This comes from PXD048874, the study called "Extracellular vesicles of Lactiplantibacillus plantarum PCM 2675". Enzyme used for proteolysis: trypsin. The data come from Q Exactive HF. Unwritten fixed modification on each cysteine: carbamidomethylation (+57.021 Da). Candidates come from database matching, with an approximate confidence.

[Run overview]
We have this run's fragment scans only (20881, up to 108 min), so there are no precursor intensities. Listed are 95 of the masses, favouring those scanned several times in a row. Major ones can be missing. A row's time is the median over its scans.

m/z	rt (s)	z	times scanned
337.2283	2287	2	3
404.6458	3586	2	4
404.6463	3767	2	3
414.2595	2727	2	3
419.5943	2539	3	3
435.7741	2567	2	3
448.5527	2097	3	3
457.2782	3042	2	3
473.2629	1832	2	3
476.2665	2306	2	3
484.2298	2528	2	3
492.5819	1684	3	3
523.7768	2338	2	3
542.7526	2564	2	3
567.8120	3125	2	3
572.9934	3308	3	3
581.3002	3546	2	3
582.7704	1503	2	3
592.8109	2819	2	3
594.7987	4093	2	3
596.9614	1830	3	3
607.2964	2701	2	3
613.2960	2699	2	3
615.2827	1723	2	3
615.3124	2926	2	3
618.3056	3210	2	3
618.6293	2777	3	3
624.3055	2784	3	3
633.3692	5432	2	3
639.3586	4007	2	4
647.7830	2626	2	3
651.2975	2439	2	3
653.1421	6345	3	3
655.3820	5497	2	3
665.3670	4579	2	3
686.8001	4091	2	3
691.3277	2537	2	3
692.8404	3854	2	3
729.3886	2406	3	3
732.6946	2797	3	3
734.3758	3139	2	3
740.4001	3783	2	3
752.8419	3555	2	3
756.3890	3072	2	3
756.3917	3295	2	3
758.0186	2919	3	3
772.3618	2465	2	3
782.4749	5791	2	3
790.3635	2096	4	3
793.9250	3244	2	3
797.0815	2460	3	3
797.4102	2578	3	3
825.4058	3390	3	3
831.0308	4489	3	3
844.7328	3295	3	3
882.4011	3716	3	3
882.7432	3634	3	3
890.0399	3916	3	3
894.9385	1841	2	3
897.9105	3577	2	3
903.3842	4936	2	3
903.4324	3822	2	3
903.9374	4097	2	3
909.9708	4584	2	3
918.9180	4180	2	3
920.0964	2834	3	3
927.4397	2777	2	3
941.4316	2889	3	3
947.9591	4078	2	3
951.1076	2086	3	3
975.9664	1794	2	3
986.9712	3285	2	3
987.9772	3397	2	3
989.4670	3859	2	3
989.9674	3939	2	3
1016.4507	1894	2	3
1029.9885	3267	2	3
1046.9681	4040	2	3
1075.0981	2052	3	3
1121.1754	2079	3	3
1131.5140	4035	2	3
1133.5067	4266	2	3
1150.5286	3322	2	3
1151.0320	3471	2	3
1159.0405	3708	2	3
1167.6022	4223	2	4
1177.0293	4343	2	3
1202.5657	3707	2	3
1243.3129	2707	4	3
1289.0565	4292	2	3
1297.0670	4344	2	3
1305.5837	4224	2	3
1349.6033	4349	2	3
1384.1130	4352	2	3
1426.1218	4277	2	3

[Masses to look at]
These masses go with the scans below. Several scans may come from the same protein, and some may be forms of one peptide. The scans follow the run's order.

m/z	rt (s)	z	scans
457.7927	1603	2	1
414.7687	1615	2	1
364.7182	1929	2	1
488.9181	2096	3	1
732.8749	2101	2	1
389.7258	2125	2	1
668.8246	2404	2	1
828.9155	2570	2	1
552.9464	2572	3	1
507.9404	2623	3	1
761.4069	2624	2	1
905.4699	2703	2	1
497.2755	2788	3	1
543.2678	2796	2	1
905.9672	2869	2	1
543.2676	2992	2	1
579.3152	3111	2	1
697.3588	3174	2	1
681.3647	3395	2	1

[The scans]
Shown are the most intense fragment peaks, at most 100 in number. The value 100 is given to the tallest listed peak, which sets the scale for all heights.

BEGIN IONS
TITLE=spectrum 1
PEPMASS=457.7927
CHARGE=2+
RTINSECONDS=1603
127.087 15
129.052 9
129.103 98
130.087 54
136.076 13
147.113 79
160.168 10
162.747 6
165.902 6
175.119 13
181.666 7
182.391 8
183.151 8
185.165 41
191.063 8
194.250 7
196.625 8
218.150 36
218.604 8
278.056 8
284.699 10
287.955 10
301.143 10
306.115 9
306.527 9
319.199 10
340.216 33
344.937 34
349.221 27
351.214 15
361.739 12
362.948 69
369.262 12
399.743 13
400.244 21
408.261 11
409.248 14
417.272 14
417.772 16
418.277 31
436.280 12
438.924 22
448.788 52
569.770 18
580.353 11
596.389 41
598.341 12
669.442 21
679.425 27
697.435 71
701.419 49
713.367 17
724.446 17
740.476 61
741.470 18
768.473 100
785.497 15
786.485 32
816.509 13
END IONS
Labelled peaks:
129.103 y1-18
130.087 y1-17
147.113 y1
185.165 a2
218.150 y2
319.199 y3
340.216 b6-18^2+
349.221 b6^2+
369.262 b3
399.743 y7-17^2+
408.261 y7^2+
448.788 parent-18^2+
596.389 b5
669.442 a6
679.425 b6-18
697.435 b6
740.476 a7
768.473 b7
ID: VIRVQTAK
Confidence: likely, 65%
Competing matches: something else (unlikely, 35%)
From: Bacterial Ig domain-containing protein (Lp19_1089, A0A151G502, Lactiplantibacillus plantarum), if the peptide is right

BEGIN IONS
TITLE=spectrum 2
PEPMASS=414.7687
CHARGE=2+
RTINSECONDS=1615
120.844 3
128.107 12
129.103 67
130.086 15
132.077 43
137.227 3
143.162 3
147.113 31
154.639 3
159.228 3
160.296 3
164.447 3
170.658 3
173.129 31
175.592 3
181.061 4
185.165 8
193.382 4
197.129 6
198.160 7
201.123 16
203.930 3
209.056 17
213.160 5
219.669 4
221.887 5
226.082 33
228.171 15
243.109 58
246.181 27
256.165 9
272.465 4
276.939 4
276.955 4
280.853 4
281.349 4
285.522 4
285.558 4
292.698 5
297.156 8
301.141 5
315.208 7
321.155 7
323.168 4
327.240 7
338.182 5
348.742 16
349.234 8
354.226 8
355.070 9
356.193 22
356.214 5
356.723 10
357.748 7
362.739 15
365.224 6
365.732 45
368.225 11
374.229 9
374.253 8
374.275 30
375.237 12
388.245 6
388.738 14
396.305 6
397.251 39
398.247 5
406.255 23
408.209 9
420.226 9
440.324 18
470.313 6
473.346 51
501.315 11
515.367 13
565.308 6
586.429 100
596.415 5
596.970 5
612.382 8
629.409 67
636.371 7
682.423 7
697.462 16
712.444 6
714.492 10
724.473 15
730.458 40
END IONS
Labelled peaks:
129.103 y1-18
130.086 y1-17
147.113 y1
226.082 b2-17
228.171 y2-18
243.109 b2
246.181 y2
327.240 internal-VKV
338.182 b3-18
349.234 y6-17^2+
356.193 b3
357.748 y6^2+
374.275 y3
406.255 parent-17^2+
440.324 internal-IVKV
473.346 y4
586.429 y5
682.423 b6
697.462 y6-17
714.492 y6
ID: NQIVKVK
Confidence: confident, 99%
From: Bacterial Ig domain-containing protein (Lp19_1089, A0A151G502, Lactiplantibacillus plantarum)

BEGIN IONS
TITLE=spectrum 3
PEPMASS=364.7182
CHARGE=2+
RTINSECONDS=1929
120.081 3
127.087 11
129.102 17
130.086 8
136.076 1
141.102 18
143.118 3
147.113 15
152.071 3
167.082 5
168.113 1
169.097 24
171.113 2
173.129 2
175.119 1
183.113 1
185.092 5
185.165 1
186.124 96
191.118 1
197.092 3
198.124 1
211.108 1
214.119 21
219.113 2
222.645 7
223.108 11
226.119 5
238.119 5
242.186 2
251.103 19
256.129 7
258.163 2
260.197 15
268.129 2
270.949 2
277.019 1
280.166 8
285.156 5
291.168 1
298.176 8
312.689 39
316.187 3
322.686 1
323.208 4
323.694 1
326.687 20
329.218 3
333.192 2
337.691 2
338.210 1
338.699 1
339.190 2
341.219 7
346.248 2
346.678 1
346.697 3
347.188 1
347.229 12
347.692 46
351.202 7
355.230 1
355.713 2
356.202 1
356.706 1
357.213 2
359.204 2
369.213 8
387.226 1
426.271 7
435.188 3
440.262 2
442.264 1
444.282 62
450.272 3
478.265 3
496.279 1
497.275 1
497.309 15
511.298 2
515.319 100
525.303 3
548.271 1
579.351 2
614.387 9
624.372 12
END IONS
Labelled peaks:
129.102 y1-18
130.086 y1-17
141.102 internal-AP-28
143.118 internal-VA-28
147.113 y1
167.082 internal-PS-18
169.097 internal-AP
171.113 internal-VA
185.092 internal-PS
186.124 a2
197.092 b2-17
214.119 b2
222.645 y4^2+
238.119 internal-APS-18
242.186 y2-18
256.129 internal-APS
258.163 y5^2+
260.197 y2
268.129 b3-17
280.166 internal-PSL-18
285.156 b3
298.176 internal-PSL
329.218 y3-18
347.229 y3
355.713 parent-18^2+
356.202 parent-17^2+
369.213 internal-APSL
426.271 y4-18
444.282 y4
497.309 y5-18
515.319 y5
614.387 y6
ID: NVAPSLK
Confidence: confident, 99%
From: Bacterial Ig domain-containing protein (Lp19_1089, A0A151G502, Lactiplantibacillus plantarum)

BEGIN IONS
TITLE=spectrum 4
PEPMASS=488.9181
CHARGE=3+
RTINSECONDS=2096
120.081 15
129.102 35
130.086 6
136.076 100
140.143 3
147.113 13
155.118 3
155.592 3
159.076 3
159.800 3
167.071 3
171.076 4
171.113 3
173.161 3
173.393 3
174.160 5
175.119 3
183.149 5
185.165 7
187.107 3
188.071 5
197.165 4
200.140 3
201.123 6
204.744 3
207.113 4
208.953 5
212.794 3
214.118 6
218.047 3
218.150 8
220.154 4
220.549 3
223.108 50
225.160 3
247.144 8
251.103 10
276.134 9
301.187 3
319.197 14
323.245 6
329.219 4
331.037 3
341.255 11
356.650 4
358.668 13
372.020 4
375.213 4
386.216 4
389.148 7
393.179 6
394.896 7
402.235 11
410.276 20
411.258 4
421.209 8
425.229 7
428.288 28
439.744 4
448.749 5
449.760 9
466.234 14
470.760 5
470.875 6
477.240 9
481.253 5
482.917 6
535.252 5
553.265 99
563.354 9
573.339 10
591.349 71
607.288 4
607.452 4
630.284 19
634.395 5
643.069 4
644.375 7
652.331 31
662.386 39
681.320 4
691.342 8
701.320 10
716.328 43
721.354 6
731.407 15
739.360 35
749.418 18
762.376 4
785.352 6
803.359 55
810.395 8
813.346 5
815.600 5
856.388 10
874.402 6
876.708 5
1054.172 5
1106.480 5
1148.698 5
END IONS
Labelled peaks:
129.102 y1-18
130.086 y1-17
136.076 immonium Y
147.113 y1
159.076 internal-AS
187.107 internal-VS
200.140 y2-18
201.123 y2-17
218.150 y2
223.108 internal-SY-28
225.160 b2-17
251.103 internal-SY
301.187 y3-18
319.197 y3
323.245 b3-18
341.255 b3
358.668 y6^2+
375.213 b7^2+
393.179 y7-18^2+
402.235 y4-64
410.276 b4-18
411.258 b4-17
421.209 internal-VSYA
428.288 b4
466.234 y4
482.917 parent-18^3+
535.252 y5-18
553.265 y5
563.354 a5
573.339 b5-18
591.349 b5
634.395 a6
644.375 b6-18
652.331 y6-64
662.386 b6
716.328 y6
731.407 b7-18
739.360 y7-64
749.418 b7
785.352 y7-18
803.359 y7
810.395 y8-64
856.388 y8-18
874.402 y8
1106.480 y10-18
ID: KLVSYASYSM(+15.99)TAK
Confidence: confident, 99%
From: Bacterial Ig domain-containing protein (Lp19_1089, A0A151G502, Lactiplantibacillus plantarum)

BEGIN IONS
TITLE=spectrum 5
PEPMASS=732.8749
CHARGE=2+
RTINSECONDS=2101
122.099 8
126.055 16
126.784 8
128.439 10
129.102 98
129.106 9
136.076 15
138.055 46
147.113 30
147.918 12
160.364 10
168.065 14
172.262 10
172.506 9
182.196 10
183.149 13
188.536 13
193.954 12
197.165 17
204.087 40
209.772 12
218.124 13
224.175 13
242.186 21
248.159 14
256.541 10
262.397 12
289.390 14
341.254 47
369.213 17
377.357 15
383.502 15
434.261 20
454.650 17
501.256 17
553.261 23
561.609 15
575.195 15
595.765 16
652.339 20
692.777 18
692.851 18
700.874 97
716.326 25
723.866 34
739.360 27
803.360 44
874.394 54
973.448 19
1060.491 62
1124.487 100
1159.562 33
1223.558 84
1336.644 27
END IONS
The same neutral mass as scan 4, at another charge and at about the same time. Shared peaks include that scan's b3, y1, y5, y6, y7 and y8.
Labelled peaks:
129.102 y1-18
136.076 immonium Y
147.113 y1
224.175 b2-18
242.186 b2
341.254 b3
553.261 y5
700.874 parent-64^2+
716.326 y6
723.866 parent-18^2+
739.360 y7-64
803.360 y7
874.394 y8
1060.491 y10-64
1124.487 y10
1159.562 y11-64
1223.558 y11
1336.644 y12
ID: KLVSYASYSM(+15.99)TAK
Confidence: confident, 99%
From: Bacterial Ig domain-containing protein (Lp19_1089, A0A151G502, Lactiplantibacillus plantarum)

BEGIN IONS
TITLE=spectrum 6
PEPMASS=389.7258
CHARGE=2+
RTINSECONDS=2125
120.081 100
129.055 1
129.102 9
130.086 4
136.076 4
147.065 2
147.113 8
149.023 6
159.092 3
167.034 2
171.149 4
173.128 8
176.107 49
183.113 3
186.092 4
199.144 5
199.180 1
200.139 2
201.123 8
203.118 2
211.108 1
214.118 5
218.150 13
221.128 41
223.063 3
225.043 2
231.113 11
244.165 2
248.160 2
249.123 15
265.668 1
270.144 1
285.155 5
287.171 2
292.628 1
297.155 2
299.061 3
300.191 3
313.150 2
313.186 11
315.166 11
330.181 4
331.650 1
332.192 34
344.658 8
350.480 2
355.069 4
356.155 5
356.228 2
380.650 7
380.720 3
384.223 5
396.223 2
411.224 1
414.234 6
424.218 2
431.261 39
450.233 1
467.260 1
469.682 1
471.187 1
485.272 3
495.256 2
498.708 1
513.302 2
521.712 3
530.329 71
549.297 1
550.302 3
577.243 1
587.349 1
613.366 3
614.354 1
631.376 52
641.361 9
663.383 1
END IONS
Labelled peaks:
120.081 immonium F
129.102 y1-18
130.086 y1-17
147.113 y1
171.149 internal-VV-28
199.144 internal-VV
200.139 y2-18
201.123 y2-17
214.118 internal-VN
218.150 y2
221.128 a2
231.113 b2-18
249.123 b2
265.668 y5^2+
285.155 internal-VNA
300.191 internal-TVV
313.186 internal-VVN
315.166 y3-17
330.181 b3-18
332.192 y3
380.720 parent-18^2+
384.223 internal-VVNA
414.234 y4-17
431.261 y4
513.302 y5-17
530.329 y5
613.366 y6-18
614.354 y6-17
631.376 y6
ID: FTVVNAK
Confidence: confident, 98%
From: Bacterial Ig domain-containing protein (Lp19_1089, A0A151G502, Lactiplantibacillus plantarum)

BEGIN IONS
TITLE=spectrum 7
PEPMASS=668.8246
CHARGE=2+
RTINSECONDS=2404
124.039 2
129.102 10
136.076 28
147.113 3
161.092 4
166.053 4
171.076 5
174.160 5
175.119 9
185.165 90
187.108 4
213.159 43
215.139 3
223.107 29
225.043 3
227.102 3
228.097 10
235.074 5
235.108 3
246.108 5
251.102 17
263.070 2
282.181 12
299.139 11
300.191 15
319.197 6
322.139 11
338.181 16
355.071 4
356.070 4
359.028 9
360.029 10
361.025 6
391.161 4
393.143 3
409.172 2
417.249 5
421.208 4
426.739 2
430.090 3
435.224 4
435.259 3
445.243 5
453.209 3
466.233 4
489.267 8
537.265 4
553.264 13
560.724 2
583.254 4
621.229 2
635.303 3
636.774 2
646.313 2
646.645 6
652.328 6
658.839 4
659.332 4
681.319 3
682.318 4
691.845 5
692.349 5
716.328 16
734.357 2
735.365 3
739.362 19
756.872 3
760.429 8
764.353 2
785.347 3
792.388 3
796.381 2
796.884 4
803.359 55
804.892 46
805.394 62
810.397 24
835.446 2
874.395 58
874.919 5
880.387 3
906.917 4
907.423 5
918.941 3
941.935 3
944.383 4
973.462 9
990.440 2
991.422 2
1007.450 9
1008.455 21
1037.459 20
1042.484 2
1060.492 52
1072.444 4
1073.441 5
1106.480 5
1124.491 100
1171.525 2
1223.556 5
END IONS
Compared with scan 4, the neutral mass is about 128.10 Da lighter. Recurring here: that scan's y1, y3, y4, y5, y6, y7 and y8. Moved by the same mass: that scan's b3 to 213.159 (b2 here), b4 to 300.191 (b3 here).
Labelled peaks:
129.102 y1-18
136.076 immonium Y
147.113 y1
185.165 a2
187.108 internal-VS
213.159 b2
223.107 internal-SY-28
235.074 internal-SM(+15.99)
235.108 internal-YA
251.102 internal-SY
282.181 b3-18
300.191 b3
319.197 y3
322.139 internal-SYA
409.172 internal-SYAS
421.208 internal-VSYA
445.243 b4-18
466.233 y4
489.267 y5-64
553.264 y5
652.328 y6-64
716.328 y6
739.362 y7-64
785.347 y7-18
803.359 y7
810.397 y8-64
874.395 y8
973.462 y9-64
1037.459 y9
1060.492 y10-64
1106.480 y10-18
1124.491 y10
1223.556 y11
ID: LVSYASYSM(+15.99)TAK
Confidence: confident, 99%
From: Bacterial Ig domain-containing protein (Lp19_1089, A0A151G502, Lactiplantibacillus plantarum)

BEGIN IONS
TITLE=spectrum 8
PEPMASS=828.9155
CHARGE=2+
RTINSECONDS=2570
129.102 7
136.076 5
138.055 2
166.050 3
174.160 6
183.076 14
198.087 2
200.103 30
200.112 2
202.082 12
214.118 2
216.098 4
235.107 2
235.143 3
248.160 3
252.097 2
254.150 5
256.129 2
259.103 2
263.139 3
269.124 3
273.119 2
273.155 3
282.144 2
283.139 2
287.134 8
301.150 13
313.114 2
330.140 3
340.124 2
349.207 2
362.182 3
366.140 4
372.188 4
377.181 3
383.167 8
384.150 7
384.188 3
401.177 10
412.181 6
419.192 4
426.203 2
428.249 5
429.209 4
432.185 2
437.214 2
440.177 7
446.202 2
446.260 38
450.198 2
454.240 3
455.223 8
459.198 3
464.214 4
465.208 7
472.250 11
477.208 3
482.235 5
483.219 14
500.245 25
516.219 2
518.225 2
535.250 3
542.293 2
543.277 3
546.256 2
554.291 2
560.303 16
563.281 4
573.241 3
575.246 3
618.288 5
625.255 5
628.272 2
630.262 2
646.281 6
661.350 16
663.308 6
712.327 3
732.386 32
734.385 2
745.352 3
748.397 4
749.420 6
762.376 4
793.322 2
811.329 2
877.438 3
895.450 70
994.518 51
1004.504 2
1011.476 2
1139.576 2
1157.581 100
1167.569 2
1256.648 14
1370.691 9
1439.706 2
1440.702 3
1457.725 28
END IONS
Labelled peaks:
129.102 y1-18
136.076 immonium Y
183.076 b2-17
198.087 internal-QS-18
200.103 b2
202.082 internal-SN
214.118 internal-NV
216.098 internal-QS
235.107 internal-YA
235.143 internal-VY-28
248.160 y2
263.139 internal-VY
269.124 b3-18
283.139 internal-SNV-18
287.134 b3
301.150 internal-SNV
330.140 internal-QSN
349.207 y3
377.181 internal-NVY
383.167 b4-18
384.150 b4-17
384.188 internal-ATNP
401.177 b4
426.203 internal-YVY
428.249 y4-18
429.209 internal-QSNV
446.260 y4
450.198 internal-YATN
464.214 internal-SNVY
472.250 a5
482.235 b5-18
483.219 b5-17
500.245 b5
542.293 y5-18
543.277 y5-17
560.303 y5
646.281 b6-17
661.350 y6
663.308 b6
732.386 y7
734.385 a7
745.352 b7-17
762.376 b7
877.438 y8-18
895.450 y8
994.518 y9
1139.576 y10-18
1157.581 y10
1256.648 y11
1370.691 y12
1439.706 y13-18
1440.702 y13-17
1457.725 y13
ID: AQSNVYVYATNPTTK
Confidence: confident, 99%
From: Bacterial Ig domain-containing protein (Lp19_1089, A0A151G502, Lactiplantibacillus plantarum)

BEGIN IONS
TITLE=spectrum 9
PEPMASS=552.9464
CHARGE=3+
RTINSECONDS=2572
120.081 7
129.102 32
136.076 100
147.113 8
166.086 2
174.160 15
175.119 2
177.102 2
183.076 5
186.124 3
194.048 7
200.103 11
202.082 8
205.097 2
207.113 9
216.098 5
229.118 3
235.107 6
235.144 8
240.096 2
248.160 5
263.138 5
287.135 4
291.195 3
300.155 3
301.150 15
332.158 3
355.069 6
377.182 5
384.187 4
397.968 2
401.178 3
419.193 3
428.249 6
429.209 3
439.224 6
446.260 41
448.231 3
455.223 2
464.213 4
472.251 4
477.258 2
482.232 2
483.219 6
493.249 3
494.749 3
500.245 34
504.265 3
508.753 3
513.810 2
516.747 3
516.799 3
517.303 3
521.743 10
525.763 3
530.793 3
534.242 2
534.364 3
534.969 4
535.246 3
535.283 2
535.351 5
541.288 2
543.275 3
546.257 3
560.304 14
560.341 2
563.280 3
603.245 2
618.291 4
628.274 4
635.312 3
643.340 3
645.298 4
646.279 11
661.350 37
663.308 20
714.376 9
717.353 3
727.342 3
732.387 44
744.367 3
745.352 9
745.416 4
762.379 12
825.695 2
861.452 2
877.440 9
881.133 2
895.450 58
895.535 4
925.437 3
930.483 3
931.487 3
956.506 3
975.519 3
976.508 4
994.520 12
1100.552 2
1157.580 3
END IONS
Same neutral mass as scan 8, in a different charge state and at about the same time. Recurring here: that scan's y2, y4, y5, y6, y7, y8, y9 and y10.
Labelled peaks:
129.102 y1-18
136.076 immonium Y
147.113 y1
183.076 b2-17
200.103 b2
202.082 internal-SN
207.113 internal-YA-28
216.098 internal-QS
235.107 internal-YA
235.144 internal-VY-28
248.160 y2
263.138 internal-VY
287.135 b3
300.155 internal-PTT
301.150 internal-SNV
377.182 internal-NVY
384.187 internal-ATNP
401.178 b4
428.249 y4-18
429.209 internal-QSNV
439.224 y8-18^2+
446.260 y4
448.231 y8^2+
464.213 internal-SNVY
472.251 a5
482.232 b5-18
483.219 b5-17
500.245 b5
543.275 y5-17
560.304 y5
635.312 a6
643.340 y6-18
645.298 b6-18
646.279 b6-17
661.350 y6
663.308 b6
714.376 y7-18
732.387 y7
744.367 b7-18
745.352 b7-17
762.379 b7
877.440 y8-18
895.450 y8
925.437 b8
976.508 y9-18
994.520 y9
1157.580 y10
ID: AQSNVYVYATNPTTK
Confidence: confident, 99%
From: Bacterial Ig domain-containing protein (Lp19_1089, A0A151G502, Lactiplantibacillus plantarum)

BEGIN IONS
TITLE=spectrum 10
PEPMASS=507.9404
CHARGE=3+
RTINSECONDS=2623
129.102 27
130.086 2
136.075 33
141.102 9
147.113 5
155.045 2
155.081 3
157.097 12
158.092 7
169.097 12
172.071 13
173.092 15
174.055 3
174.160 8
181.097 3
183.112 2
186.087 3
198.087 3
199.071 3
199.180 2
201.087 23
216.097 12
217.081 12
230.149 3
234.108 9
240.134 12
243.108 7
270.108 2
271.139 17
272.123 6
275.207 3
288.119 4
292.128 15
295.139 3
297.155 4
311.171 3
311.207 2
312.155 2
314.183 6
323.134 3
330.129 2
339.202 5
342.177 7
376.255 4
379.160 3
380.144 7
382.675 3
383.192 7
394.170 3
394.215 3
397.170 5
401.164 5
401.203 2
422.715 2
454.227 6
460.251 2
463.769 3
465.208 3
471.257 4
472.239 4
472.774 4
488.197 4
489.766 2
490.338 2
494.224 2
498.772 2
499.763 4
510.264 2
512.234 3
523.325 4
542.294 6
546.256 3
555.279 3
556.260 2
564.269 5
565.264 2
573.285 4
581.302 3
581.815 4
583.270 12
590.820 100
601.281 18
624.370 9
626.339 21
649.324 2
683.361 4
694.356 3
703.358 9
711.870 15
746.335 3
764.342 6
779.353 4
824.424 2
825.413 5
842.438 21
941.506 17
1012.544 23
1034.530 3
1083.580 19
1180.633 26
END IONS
Labelled peaks:
129.102 a2
130.086 y1-17
141.102 internal-AP-28
147.113 y1
157.097 b2
158.092 internal-NA-28
169.097 internal-AP
172.071 internal-GN
186.087 internal-NA
230.149 internal-TK
240.134 internal-APA
243.108 internal-GNA
271.139 b3
275.207 y2
311.171 internal-APAA
314.183 a4
339.202 internal-PAAV
342.177 b4
376.255 y3
471.257 y7^2+
510.264 b6
523.325 y4
542.294 y9^2+
581.302 b7
581.815 y10-18^2+
590.820 y10^2+
624.370 y5
626.339 y11^2+
683.361 y12^2+
703.358 y13-17^2+
711.870 y13^2+
824.424 y6-18
825.413 y6-17
842.438 y6
941.506 y7
1012.544 y8
1083.580 y9
1180.633 y10
ID: VGNAPAAVW(+31.99)TFTKK
Confidence: probable, 90%
From: Bacterial Ig domain-containing protein (Lp19_1089, A0A151G502, Lactiplantibacillus plantarum)

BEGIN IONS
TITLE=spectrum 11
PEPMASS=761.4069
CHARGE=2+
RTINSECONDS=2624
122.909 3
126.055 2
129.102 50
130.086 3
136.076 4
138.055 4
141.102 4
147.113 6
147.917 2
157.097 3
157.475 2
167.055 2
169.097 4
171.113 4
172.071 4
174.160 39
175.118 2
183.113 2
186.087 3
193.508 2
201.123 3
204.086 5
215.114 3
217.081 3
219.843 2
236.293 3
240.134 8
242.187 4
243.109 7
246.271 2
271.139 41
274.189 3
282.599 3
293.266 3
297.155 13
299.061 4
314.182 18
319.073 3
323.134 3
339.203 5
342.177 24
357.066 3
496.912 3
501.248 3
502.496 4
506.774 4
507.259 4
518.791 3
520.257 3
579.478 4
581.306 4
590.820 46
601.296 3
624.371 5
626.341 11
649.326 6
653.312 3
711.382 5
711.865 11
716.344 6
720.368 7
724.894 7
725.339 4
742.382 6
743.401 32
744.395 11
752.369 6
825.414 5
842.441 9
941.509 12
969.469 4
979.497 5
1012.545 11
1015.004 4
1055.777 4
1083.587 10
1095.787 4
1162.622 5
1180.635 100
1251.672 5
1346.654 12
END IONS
The same neutral mass as scan 10, at another charge and at about the same time. Recurring here: scan 10's y6, y7, y8, y9, y10, y10^2+, y11^2+ and y13^2+.
Labelled peaks:
129.102 a2
130.086 y1-17
141.102 internal-AP-28
147.113 y1
157.097 b2
169.097 internal-AP
171.113 internal-AV
172.071 internal-GN
186.087 internal-NA
240.134 internal-APA
243.109 internal-GNA
271.139 b3
314.182 a4
339.203 internal-PAAV
342.177 b4
506.774 y8^2+
581.306 b7
590.820 y10^2+
624.371 y5
626.341 y11^2+
711.865 y13^2+
825.414 y6-17
842.441 y6
941.509 y7
1012.545 y8
1083.587 y9
1162.622 y10-18
1180.635 y10
1251.672 y11
ID: VGNAPAAVW(+31.99)TFTKK
Confidence: probable, 90%
From: Bacterial Ig domain-containing protein (Lp19_1089, A0A151G502, Lactiplantibacillus plantarum)

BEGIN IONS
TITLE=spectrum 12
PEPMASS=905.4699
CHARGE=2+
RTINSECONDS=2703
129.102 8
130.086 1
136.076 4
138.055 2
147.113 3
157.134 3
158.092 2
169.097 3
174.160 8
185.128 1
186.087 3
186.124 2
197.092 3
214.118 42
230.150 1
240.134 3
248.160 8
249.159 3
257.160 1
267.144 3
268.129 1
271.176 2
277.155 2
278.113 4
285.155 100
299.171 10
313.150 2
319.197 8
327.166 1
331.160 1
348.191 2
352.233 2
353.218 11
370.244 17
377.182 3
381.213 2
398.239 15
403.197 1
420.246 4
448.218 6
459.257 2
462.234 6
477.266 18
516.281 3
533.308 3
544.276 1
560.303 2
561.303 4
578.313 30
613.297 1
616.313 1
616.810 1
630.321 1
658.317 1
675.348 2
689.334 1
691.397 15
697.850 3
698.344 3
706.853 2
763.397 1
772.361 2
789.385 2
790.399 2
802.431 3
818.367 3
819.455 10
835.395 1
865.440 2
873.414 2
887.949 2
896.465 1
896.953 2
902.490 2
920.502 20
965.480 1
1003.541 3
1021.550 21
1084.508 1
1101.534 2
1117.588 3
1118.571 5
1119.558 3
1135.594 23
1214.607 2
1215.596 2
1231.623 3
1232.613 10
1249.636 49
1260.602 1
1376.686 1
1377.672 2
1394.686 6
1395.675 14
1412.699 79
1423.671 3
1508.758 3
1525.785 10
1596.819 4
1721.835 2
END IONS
Labelled peaks:
129.102 y1-18
130.086 y1-17
136.076 immonium Y
147.113 y1
157.134 internal-AI-28
158.092 internal-NA-28
185.128 internal-AI
186.087 internal-NA
186.124 a2
197.092 b2-17
214.118 b2
230.150 y2-18
248.160 y2
249.159 internal-IY-28
257.160 a3
267.144 b3-18
268.129 b3-17
277.155 internal-IY
278.113 internal-YN
285.155 b3
299.171 internal-NAI
313.150 internal-TTQ-18
319.197 y3
331.160 internal-TTQ
348.191 internal-AIY
370.244 a4
381.213 b4-17
398.239 b4
420.246 y4
459.257 y5-18
462.234 internal-NAIY
477.266 y5
533.308 a5
544.276 b5-17
560.303 y6-18
561.303 b5
578.313 y6
616.313 y12-18^2+
616.810 y12-17^2+
658.317 b6-17
675.348 b6
691.397 y7
697.850 y13-18^2+
698.344 y13-17^2+
706.853 y13^2+
763.397 y14^2+
772.361 b7-17
789.385 b7
790.399 y15-17^2+
802.431 y8-17
819.455 y8
873.414 b8-17
896.465 parent-18^2+
896.953 parent-17^2+
902.490 y9-18
920.502 y9
1003.541 y10-18
1021.550 y10
1101.534 b10-18
1117.588 y11-18
1118.571 y11-17
1135.594 y11
1214.607 b11-18
1215.596 b11-17
1231.623 y12-18
1249.636 y12
1394.686 y13-18
1395.675 y13-17
1412.699 y13
1508.758 y14-17
1525.785 y14
1596.819 y15
ID: VNAIYNNTTQITGTATK
Confidence: confident, 99%
From: Bacterial Ig domain-containing protein (Lp19_1089, A0A151G502, Lactiplantibacillus plantarum)

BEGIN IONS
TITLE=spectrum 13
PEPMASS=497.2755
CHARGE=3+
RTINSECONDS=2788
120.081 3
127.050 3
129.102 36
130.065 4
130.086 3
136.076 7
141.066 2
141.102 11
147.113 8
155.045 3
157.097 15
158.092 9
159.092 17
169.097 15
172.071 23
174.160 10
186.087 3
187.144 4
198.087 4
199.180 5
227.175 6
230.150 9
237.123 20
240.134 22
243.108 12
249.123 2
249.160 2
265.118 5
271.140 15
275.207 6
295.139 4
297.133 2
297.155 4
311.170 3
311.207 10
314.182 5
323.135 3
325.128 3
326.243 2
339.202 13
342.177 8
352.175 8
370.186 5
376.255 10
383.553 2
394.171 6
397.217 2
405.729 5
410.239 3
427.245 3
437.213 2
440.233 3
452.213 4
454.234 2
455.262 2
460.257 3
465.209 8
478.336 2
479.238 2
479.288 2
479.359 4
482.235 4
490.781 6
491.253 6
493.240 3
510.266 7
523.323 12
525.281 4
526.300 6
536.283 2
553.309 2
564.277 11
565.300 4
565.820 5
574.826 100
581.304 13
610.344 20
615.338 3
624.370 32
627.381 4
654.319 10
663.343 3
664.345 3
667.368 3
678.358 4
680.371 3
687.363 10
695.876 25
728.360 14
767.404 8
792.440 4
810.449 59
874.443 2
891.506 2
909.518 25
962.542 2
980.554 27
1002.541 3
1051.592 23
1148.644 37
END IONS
Compared with scan 11, this peptide measures about 31.99 Da lighter. Recurring here: scan 11's b2, b3, b4, b7, y1 and y5. Moved by the same mass, divided by the ion's charge: that scan's y6 to 810.449, y7 to 909.518, y8 to 980.554, y8^2+ to 490.781, y9 to 1051.592.
Labelled peaks:
120.081 immonium F
129.102 a2
130.086 y1-17
141.102 internal-AP-28
147.113 y1
157.097 b2
158.092 internal-NA-28
159.092 immonium W
169.097 internal-AP
172.071 internal-GN
186.087 internal-NA
230.150 internal-TK
240.134 internal-APA
243.108 internal-GNA
249.123 internal-TF
271.140 b3
275.207 y2
311.170 internal-APAA
314.182 a4
339.202 internal-PAAV
342.177 b4
376.255 y3
397.217 y6-17^2+
405.729 y6^2+
455.262 y7^2+
490.781 y8^2+
493.240 b6-17
510.266 b6
523.323 y4
525.281 internal-PAAVW
526.300 y9^2+
553.309 a7
564.277 b7-17
565.820 y10-18^2+
574.826 y10^2+
581.304 b7
610.344 y11^2+
624.370 y5
663.343 b8-17
667.368 y12^2+
680.371 b8
687.363 y13-17^2+
695.876 y13^2+
792.440 y6-18
810.449 y6
891.506 y7-18
909.518 y7
962.542 y8-18
980.554 y8
1051.592 y9
1148.644 y10
ID: VGNAPAAVWTFTKK
Confidence: confident, 99%
From: Bacterial Ig domain-containing protein (Lp19_1089, A0A151G502, Lactiplantibacillus plantarum)

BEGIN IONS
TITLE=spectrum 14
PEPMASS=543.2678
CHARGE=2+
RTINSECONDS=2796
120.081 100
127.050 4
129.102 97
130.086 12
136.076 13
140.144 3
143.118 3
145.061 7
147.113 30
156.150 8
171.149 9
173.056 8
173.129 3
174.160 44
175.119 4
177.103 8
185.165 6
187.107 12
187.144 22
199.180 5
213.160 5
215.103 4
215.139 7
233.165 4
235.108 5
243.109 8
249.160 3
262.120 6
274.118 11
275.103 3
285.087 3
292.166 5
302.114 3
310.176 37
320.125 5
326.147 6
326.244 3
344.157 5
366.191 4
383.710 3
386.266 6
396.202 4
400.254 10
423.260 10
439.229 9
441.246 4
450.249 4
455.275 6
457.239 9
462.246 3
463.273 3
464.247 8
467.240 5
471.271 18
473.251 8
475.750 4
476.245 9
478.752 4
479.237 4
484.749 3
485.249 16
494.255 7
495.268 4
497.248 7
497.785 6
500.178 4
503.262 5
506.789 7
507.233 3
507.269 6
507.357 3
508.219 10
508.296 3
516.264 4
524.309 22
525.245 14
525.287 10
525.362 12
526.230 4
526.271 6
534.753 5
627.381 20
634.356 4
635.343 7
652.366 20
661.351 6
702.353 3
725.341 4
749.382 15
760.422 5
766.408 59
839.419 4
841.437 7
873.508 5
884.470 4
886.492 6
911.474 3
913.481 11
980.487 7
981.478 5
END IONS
Labelled peaks:
120.081 immonium F
129.102 y1-18
130.086 y1-17
136.076 immonium Y
145.061 a2
147.113 y1
173.056 b2
292.166 y2-18
302.114 b3-18
310.176 y2
320.125 b3
326.147 internal-NQT-18
344.157 internal-NQT
383.710 y6^2+
423.260 y3
457.239 y7^2+
524.309 y4
534.753 parent-17^2+
634.356 y5-18
635.343 y5-17
652.366 y5
749.382 y6-17
766.408 y6
913.481 y7
ID: N(+0.98)GFNQTLYK
Confidence: confident, 98%
From: Bacterial Ig domain-containing protein (Lp19_1089, A0A151G502, Lactiplantibacillus plantarum)

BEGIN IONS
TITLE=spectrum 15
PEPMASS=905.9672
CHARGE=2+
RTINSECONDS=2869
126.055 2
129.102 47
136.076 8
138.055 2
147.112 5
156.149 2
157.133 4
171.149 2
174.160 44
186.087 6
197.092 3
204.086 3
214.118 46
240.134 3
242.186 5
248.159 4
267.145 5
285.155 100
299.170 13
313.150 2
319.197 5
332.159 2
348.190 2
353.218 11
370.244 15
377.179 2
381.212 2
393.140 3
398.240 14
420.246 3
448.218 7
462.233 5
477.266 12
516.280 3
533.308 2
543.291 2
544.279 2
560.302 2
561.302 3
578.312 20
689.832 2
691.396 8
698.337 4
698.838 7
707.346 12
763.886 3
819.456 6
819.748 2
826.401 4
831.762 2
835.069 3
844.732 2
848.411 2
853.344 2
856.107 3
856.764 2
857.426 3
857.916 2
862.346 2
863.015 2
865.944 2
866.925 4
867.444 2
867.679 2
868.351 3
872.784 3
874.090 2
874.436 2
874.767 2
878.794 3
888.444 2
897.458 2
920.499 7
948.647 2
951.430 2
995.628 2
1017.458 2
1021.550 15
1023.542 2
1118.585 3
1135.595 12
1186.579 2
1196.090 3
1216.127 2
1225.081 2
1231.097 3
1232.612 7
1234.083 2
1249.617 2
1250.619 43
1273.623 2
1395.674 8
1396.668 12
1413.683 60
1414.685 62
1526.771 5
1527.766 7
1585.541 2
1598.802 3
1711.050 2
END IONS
Against scan 12, this peptide measures about 0.99 Da heavier. The peaks in common include scan 12's y4, y5, y6, y7, y8, y9, y10 and y11. Moved by the same mass, divided by the ion's charge: scan 12's y12 to 1250.619, y13 to 1413.683, y13^2+ to 707.346, y14 to 1526.771, y14^2+ to 763.886.
Labelled peaks:
129.102 y1-18
136.076 immonium Y
147.112 y1
186.087 internal-NA
197.092 b2-17
214.118 b2
248.159 y2
267.145 b3-18
285.155 b3
299.170 internal-NAI
319.197 y3
348.190 internal-AIY
370.244 a4
381.212 b4-17
393.140 internal-YN(+0.98)N
398.240 b4
420.246 y4
462.233 internal-NAIY
477.266 y5
533.308 a5
543.291 b5-18
544.279 b5-17
560.302 y6-18
561.302 b5
578.312 y6
691.396 y7
698.337 y13-18^2+
698.838 y13-17^2+
707.346 y13^2+
763.886 y14^2+
819.456 y8
920.499 y9
1021.550 y10
1135.595 y11
1232.612 y12-18
1250.619 y12
1395.674 y13-18
1396.668 y13-17
1413.683 y13
1414.685 y13 M+1
1526.771 y14
1527.766 y14 M+1
ID: VNAIYN(+0.98)NTTQITGTATK
Confidence: probable, 85%
Competing matches: something else (unlikely, 15%)
From: Bacterial Ig domain-containing protein (Lp19_1089, A0A151G502, Lactiplantibacillus plantarum)

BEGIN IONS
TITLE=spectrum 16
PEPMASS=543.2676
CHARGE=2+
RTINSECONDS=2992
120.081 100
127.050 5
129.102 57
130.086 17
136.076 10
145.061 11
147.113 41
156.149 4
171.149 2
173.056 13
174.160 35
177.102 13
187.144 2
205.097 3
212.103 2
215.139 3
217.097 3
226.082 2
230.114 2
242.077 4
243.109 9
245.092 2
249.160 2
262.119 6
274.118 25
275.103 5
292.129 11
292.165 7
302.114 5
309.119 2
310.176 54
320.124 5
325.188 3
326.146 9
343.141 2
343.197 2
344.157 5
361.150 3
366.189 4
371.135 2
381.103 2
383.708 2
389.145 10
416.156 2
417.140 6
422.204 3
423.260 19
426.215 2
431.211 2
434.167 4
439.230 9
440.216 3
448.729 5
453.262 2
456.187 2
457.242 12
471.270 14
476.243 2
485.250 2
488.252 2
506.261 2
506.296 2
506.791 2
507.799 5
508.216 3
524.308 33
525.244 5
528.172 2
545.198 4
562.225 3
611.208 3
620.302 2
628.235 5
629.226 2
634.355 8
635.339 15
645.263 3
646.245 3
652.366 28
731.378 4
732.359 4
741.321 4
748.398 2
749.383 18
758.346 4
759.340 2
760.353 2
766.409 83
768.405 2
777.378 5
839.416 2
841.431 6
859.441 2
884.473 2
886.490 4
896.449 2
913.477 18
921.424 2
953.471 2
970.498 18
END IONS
Same precursor as scan 14, but 3 min later. Shared peaks include scan 14's y2, y3, y4, y5, y6, y6^2+, y7 and y7^2+.
Labelled peaks:
120.081 immonium F
129.102 y1-18
130.086 y1-17
136.076 immonium Y
145.061 a2
147.113 y1
173.056 b2
177.102 internal-GF-28
187.144 internal-TL-28
205.097 internal-GF
212.103 internal-QT-18
215.139 internal-TL
230.114 internal-QT
243.109 internal-NQ
262.119 internal-FN
292.129 a3
292.165 y2-18
302.114 b3-18
310.176 y2
320.124 b3
325.188 internal-QTL-18
326.146 internal-NQT-18
343.197 internal-QTL
344.157 internal-NQT
383.708 y6^2+
416.156 b4-18
417.140 b4-17
423.260 y3
434.167 b4
448.729 y7-17^2+
457.242 y7^2+
506.261 internal-QTLY
506.296 y4-18
524.308 y4
545.198 b5-17
562.225 b5
634.355 y5-18
635.339 y5-17
645.263 b6-18
646.245 b6-17
652.366 y5
748.398 y6-18
749.383 y6-17
758.346 b7-18
766.409 y6
896.449 y7-17
913.477 y7
953.471 y8-17
970.498 y8
ID: N(+0.98)GFNQTLYK
Confidence: confident, 99%
From: Bacterial Ig domain-containing protein (Lp19_1089, A0A151G502, Lactiplantibacillus plantarum)

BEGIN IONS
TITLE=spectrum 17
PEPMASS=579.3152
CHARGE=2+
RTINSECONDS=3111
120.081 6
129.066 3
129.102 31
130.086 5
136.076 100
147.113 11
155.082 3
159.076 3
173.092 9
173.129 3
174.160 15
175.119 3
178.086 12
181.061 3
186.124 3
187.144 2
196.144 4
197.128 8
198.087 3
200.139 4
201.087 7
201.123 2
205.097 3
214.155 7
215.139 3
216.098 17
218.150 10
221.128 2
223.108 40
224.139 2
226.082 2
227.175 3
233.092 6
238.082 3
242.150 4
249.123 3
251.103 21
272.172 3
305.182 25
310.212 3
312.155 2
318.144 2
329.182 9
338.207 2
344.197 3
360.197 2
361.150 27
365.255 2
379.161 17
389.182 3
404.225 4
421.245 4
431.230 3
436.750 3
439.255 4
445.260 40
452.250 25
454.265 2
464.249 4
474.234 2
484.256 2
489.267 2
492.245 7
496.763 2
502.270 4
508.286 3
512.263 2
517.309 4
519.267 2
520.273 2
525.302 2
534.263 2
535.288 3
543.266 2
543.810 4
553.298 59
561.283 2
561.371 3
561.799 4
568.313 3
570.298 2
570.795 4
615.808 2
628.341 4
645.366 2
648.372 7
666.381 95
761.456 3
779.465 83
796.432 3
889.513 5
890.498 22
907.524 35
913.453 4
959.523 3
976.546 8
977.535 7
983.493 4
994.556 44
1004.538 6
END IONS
Labelled peaks:
120.081 immonium F
129.102 y1-18
130.086 y1-17
136.076 immonium Y
147.113 y1
159.076 internal-SA
187.144 internal-LT-28
197.128 internal-LT-18
198.087 internal-SQ-18
200.139 y2-18
201.123 y2-17
214.155 internal-QI-28
215.139 internal-LT
216.098 internal-SQ
218.150 y2
221.128 internal-TF-28
223.108 a2
227.175 internal-IL
233.092 b2-18
242.150 internal-QI
249.123 internal-TF
251.103 b2
305.182 y3
329.182 internal-SQI
361.150 b3-18
379.161 b3
445.260 y8-18^2+
452.250 y4
454.265 y8^2+
464.249 a4
474.234 b4-18
489.267 y9-17^2+
492.245 b4
535.288 y5-18
553.298 y5
570.795 parent-17^2+
648.372 y6-18
666.381 y6
761.456 y7-18
779.465 y7
889.513 y8-18
890.498 y8-17
907.524 y8
976.546 y9-18
977.535 y9-17
994.556 y9
ID: YSQILTFSAK
Confidence: confident, 99%
From: Bacterial Ig domain-containing protein (Lp19_1089, A0A151G502, Lactiplantibacillus plantarum)

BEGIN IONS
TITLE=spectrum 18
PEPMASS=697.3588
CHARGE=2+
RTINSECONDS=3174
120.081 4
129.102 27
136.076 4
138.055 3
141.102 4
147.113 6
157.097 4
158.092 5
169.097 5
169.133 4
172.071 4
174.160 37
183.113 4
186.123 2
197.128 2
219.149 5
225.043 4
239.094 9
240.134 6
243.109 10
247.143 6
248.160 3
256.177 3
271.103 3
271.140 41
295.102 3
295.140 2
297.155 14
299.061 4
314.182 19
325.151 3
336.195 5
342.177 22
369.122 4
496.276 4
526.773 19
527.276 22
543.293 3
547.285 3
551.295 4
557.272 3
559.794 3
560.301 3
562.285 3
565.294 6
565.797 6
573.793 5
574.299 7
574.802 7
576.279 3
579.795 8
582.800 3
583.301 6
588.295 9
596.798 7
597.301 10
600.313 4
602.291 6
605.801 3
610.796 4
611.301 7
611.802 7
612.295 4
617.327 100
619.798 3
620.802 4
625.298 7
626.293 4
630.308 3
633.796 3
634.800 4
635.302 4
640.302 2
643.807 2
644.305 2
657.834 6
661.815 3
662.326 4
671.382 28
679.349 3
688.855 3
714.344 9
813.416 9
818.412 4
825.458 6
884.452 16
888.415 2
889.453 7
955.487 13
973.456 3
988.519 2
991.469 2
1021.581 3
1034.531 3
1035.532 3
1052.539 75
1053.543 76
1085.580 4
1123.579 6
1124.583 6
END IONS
Relative to scan 11, the neutral mass is about 128.10 Da lighter. Shared peaks include scan 11's b2, b3, b4 and y1. Shifted by that mass: scan 11's y5 to 496.276 (y4 here), y6 to 714.344 (y5 here), y7 to 813.416 (y6 here), y8 to 884.452 (y7 here), y9 to 955.487 (y8 here).
Labelled peaks:
120.081 immonium F
129.102 a2
147.113 y1
157.097 b2
240.134 internal-APA
243.109 internal-GNA
248.160 y2
271.140 b3
314.182 a4
325.151 b4-17
342.177 b4
496.276 y4
526.773 y9^2+
527.276 y9^2+ M+1
557.272 internal-PAAVW(+31.99)
610.796 y11-17^2+
714.344 y5
813.416 y6
884.452 y7
955.487 y8
1034.531 y9-18
1035.532 y9-18 M+1
1052.539 y9
1053.543 y9 M+1
1123.579 y10
1124.583 y10 M+1
ID: VGNAPAAVW(+31.99)TFTK
Confidence: probable, 90%
From: Bacterial Ig domain-containing protein (Lp19_1089, A0A151G502, Lactiplantibacillus plantarum)

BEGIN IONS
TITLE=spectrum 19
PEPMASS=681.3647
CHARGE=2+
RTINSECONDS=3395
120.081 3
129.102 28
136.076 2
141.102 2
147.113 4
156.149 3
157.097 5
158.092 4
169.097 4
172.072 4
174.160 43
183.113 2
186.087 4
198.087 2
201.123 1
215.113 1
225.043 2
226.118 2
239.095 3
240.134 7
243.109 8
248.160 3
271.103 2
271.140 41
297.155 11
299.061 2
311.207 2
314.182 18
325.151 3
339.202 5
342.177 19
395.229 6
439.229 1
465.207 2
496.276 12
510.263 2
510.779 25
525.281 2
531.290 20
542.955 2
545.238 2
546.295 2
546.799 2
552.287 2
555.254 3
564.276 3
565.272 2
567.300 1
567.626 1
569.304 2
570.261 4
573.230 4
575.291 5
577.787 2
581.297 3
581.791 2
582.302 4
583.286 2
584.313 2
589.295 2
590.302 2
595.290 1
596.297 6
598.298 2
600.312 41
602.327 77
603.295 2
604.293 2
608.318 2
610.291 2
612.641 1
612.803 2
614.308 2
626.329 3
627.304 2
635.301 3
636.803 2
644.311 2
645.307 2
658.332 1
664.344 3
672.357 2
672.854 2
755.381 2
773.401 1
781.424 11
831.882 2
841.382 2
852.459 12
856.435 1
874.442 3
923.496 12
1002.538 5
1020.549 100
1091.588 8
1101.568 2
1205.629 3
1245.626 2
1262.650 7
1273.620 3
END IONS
Against scan 18, this peptide measures about 31.99 Da lighter. Shared peaks include that scan's b2, b3, b4, y1, y2 and y4. Moved by the same mass, divided by the ion's charge: scan 18's y6 to 781.424, y7 to 852.459, y8 to 923.496, y9 to 1020.549, y9^2+ to 510.779.
Labelled peaks:
120.081 immonium F
129.102 a2
141.102 internal-AP-28
147.113 y1
157.097 b2
158.092 internal-NA-28
169.097 internal-AP
172.072 internal-GN
186.087 internal-NA
240.134 internal-APA
243.109 internal-GNA
248.160 y2
271.140 b3
314.182 a4
325.151 b4-17
339.202 internal-PAAV
342.177 b4
395.229 y3
439.229 b5
496.276 y4
510.263 b6
510.779 y9^2+
525.281 internal-PAAVW
546.295 y10^2+
546.799 y10^2+ M+1
564.276 b7-17
581.297 b7
626.329 internal-PAAVWT
664.344 y5-18
672.357 parent-18^2+
672.854 parent-17^2+
781.424 y6
852.459 y7
923.496 y8
1002.538 y9-18
1020.549 y9
1091.588 y10
1205.629 y11
1245.626 y12-17
1262.650 y12
ID: VGNAPAAVWTFTK
Confidence: confident, 99%
From: Bacterial Ig domain-containing protein (Lp19_1089, A0A151G502, Lactiplantibacillus plantarum)

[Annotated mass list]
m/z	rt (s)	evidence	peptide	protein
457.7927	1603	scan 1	VIRVQTAK (uncertain)	Bacterial Ig domain-containing protein (A0A151G502), if the peptide is right
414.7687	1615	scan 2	NQIVKVK	Bacterial Ig domain-containing protein (A0A151G502)
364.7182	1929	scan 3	NVAPSLK	Bacterial Ig domain-containing protein (A0A151G502)
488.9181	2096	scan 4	KLVSYASYSM(+15.99)TAK	Bacterial Ig domain-containing protein (A0A151G502)
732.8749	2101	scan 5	KLVSYASYSM(+15.99)TAK	Bacterial Ig domain-containing protein (A0A151G502)
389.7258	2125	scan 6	FTVVNAK	Bacterial Ig domain-containing protein (A0A151G502)
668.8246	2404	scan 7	LVSYASYSM(+15.99)TAK	Bacterial Ig domain-containing protein (A0A151G502)
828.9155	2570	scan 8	AQSNVYVYATNPTTK	Bacterial Ig domain-containing protein (A0A151G502)
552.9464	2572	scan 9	AQSNVYVYATNPTTK	Bacterial Ig domain-containing protein (A0A151G502)
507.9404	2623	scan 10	VGNAPAAVW(+31.99)TFTKK	Bacterial Ig domain-containing protein (A0A151G502)
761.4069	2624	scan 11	VGNAPAAVW(+31.99)TFTKK	Bacterial Ig domain-containing protein (A0A151G502)
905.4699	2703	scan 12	VNAIYNNTTQITGTATK	Bacterial Ig domain-containing protein (A0A151G502)
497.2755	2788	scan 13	VGNAPAAVWTFTKK	Bacterial Ig domain-containing protein (A0A151G502)
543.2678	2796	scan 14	N(+0.98)GFNQTLYK	Bacterial Ig domain-containing protein (A0A151G502)
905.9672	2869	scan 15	VNAIYN(+0.98)NTTQITGTATK	Bacterial Ig domain-containing protein (A0A151G502)
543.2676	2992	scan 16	N(+0.98)GFNQTLYK	Bacterial Ig domain-containing protein (A0A151G502)
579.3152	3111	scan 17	YSQILTFSAK	Bacterial Ig domain-containing protein (A0A151G502)
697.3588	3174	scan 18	VGNAPAAVW(+31.99)TFTK	Bacterial Ig domain-containing protein (A0A151G502)
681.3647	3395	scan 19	VGNAPAAVWTFTK	Bacterial Ig domain-containing protein (A0A151G502)

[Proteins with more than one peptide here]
- Scans 2, 3, 4, 5, 6, 7, 8, 9, 10, 11, 12, 13, 14, 15, 16, 17, 18 and 19: 11 peptides of Bacterial Ig domain-containing protein (Lp19_1089, A0A151G502, Lactiplantibacillus plantarum). These scans cover residues 40-63, 101-115, 182-200, 207-219 and 247-274 of its 274 residues. Scan 1 may belong here too.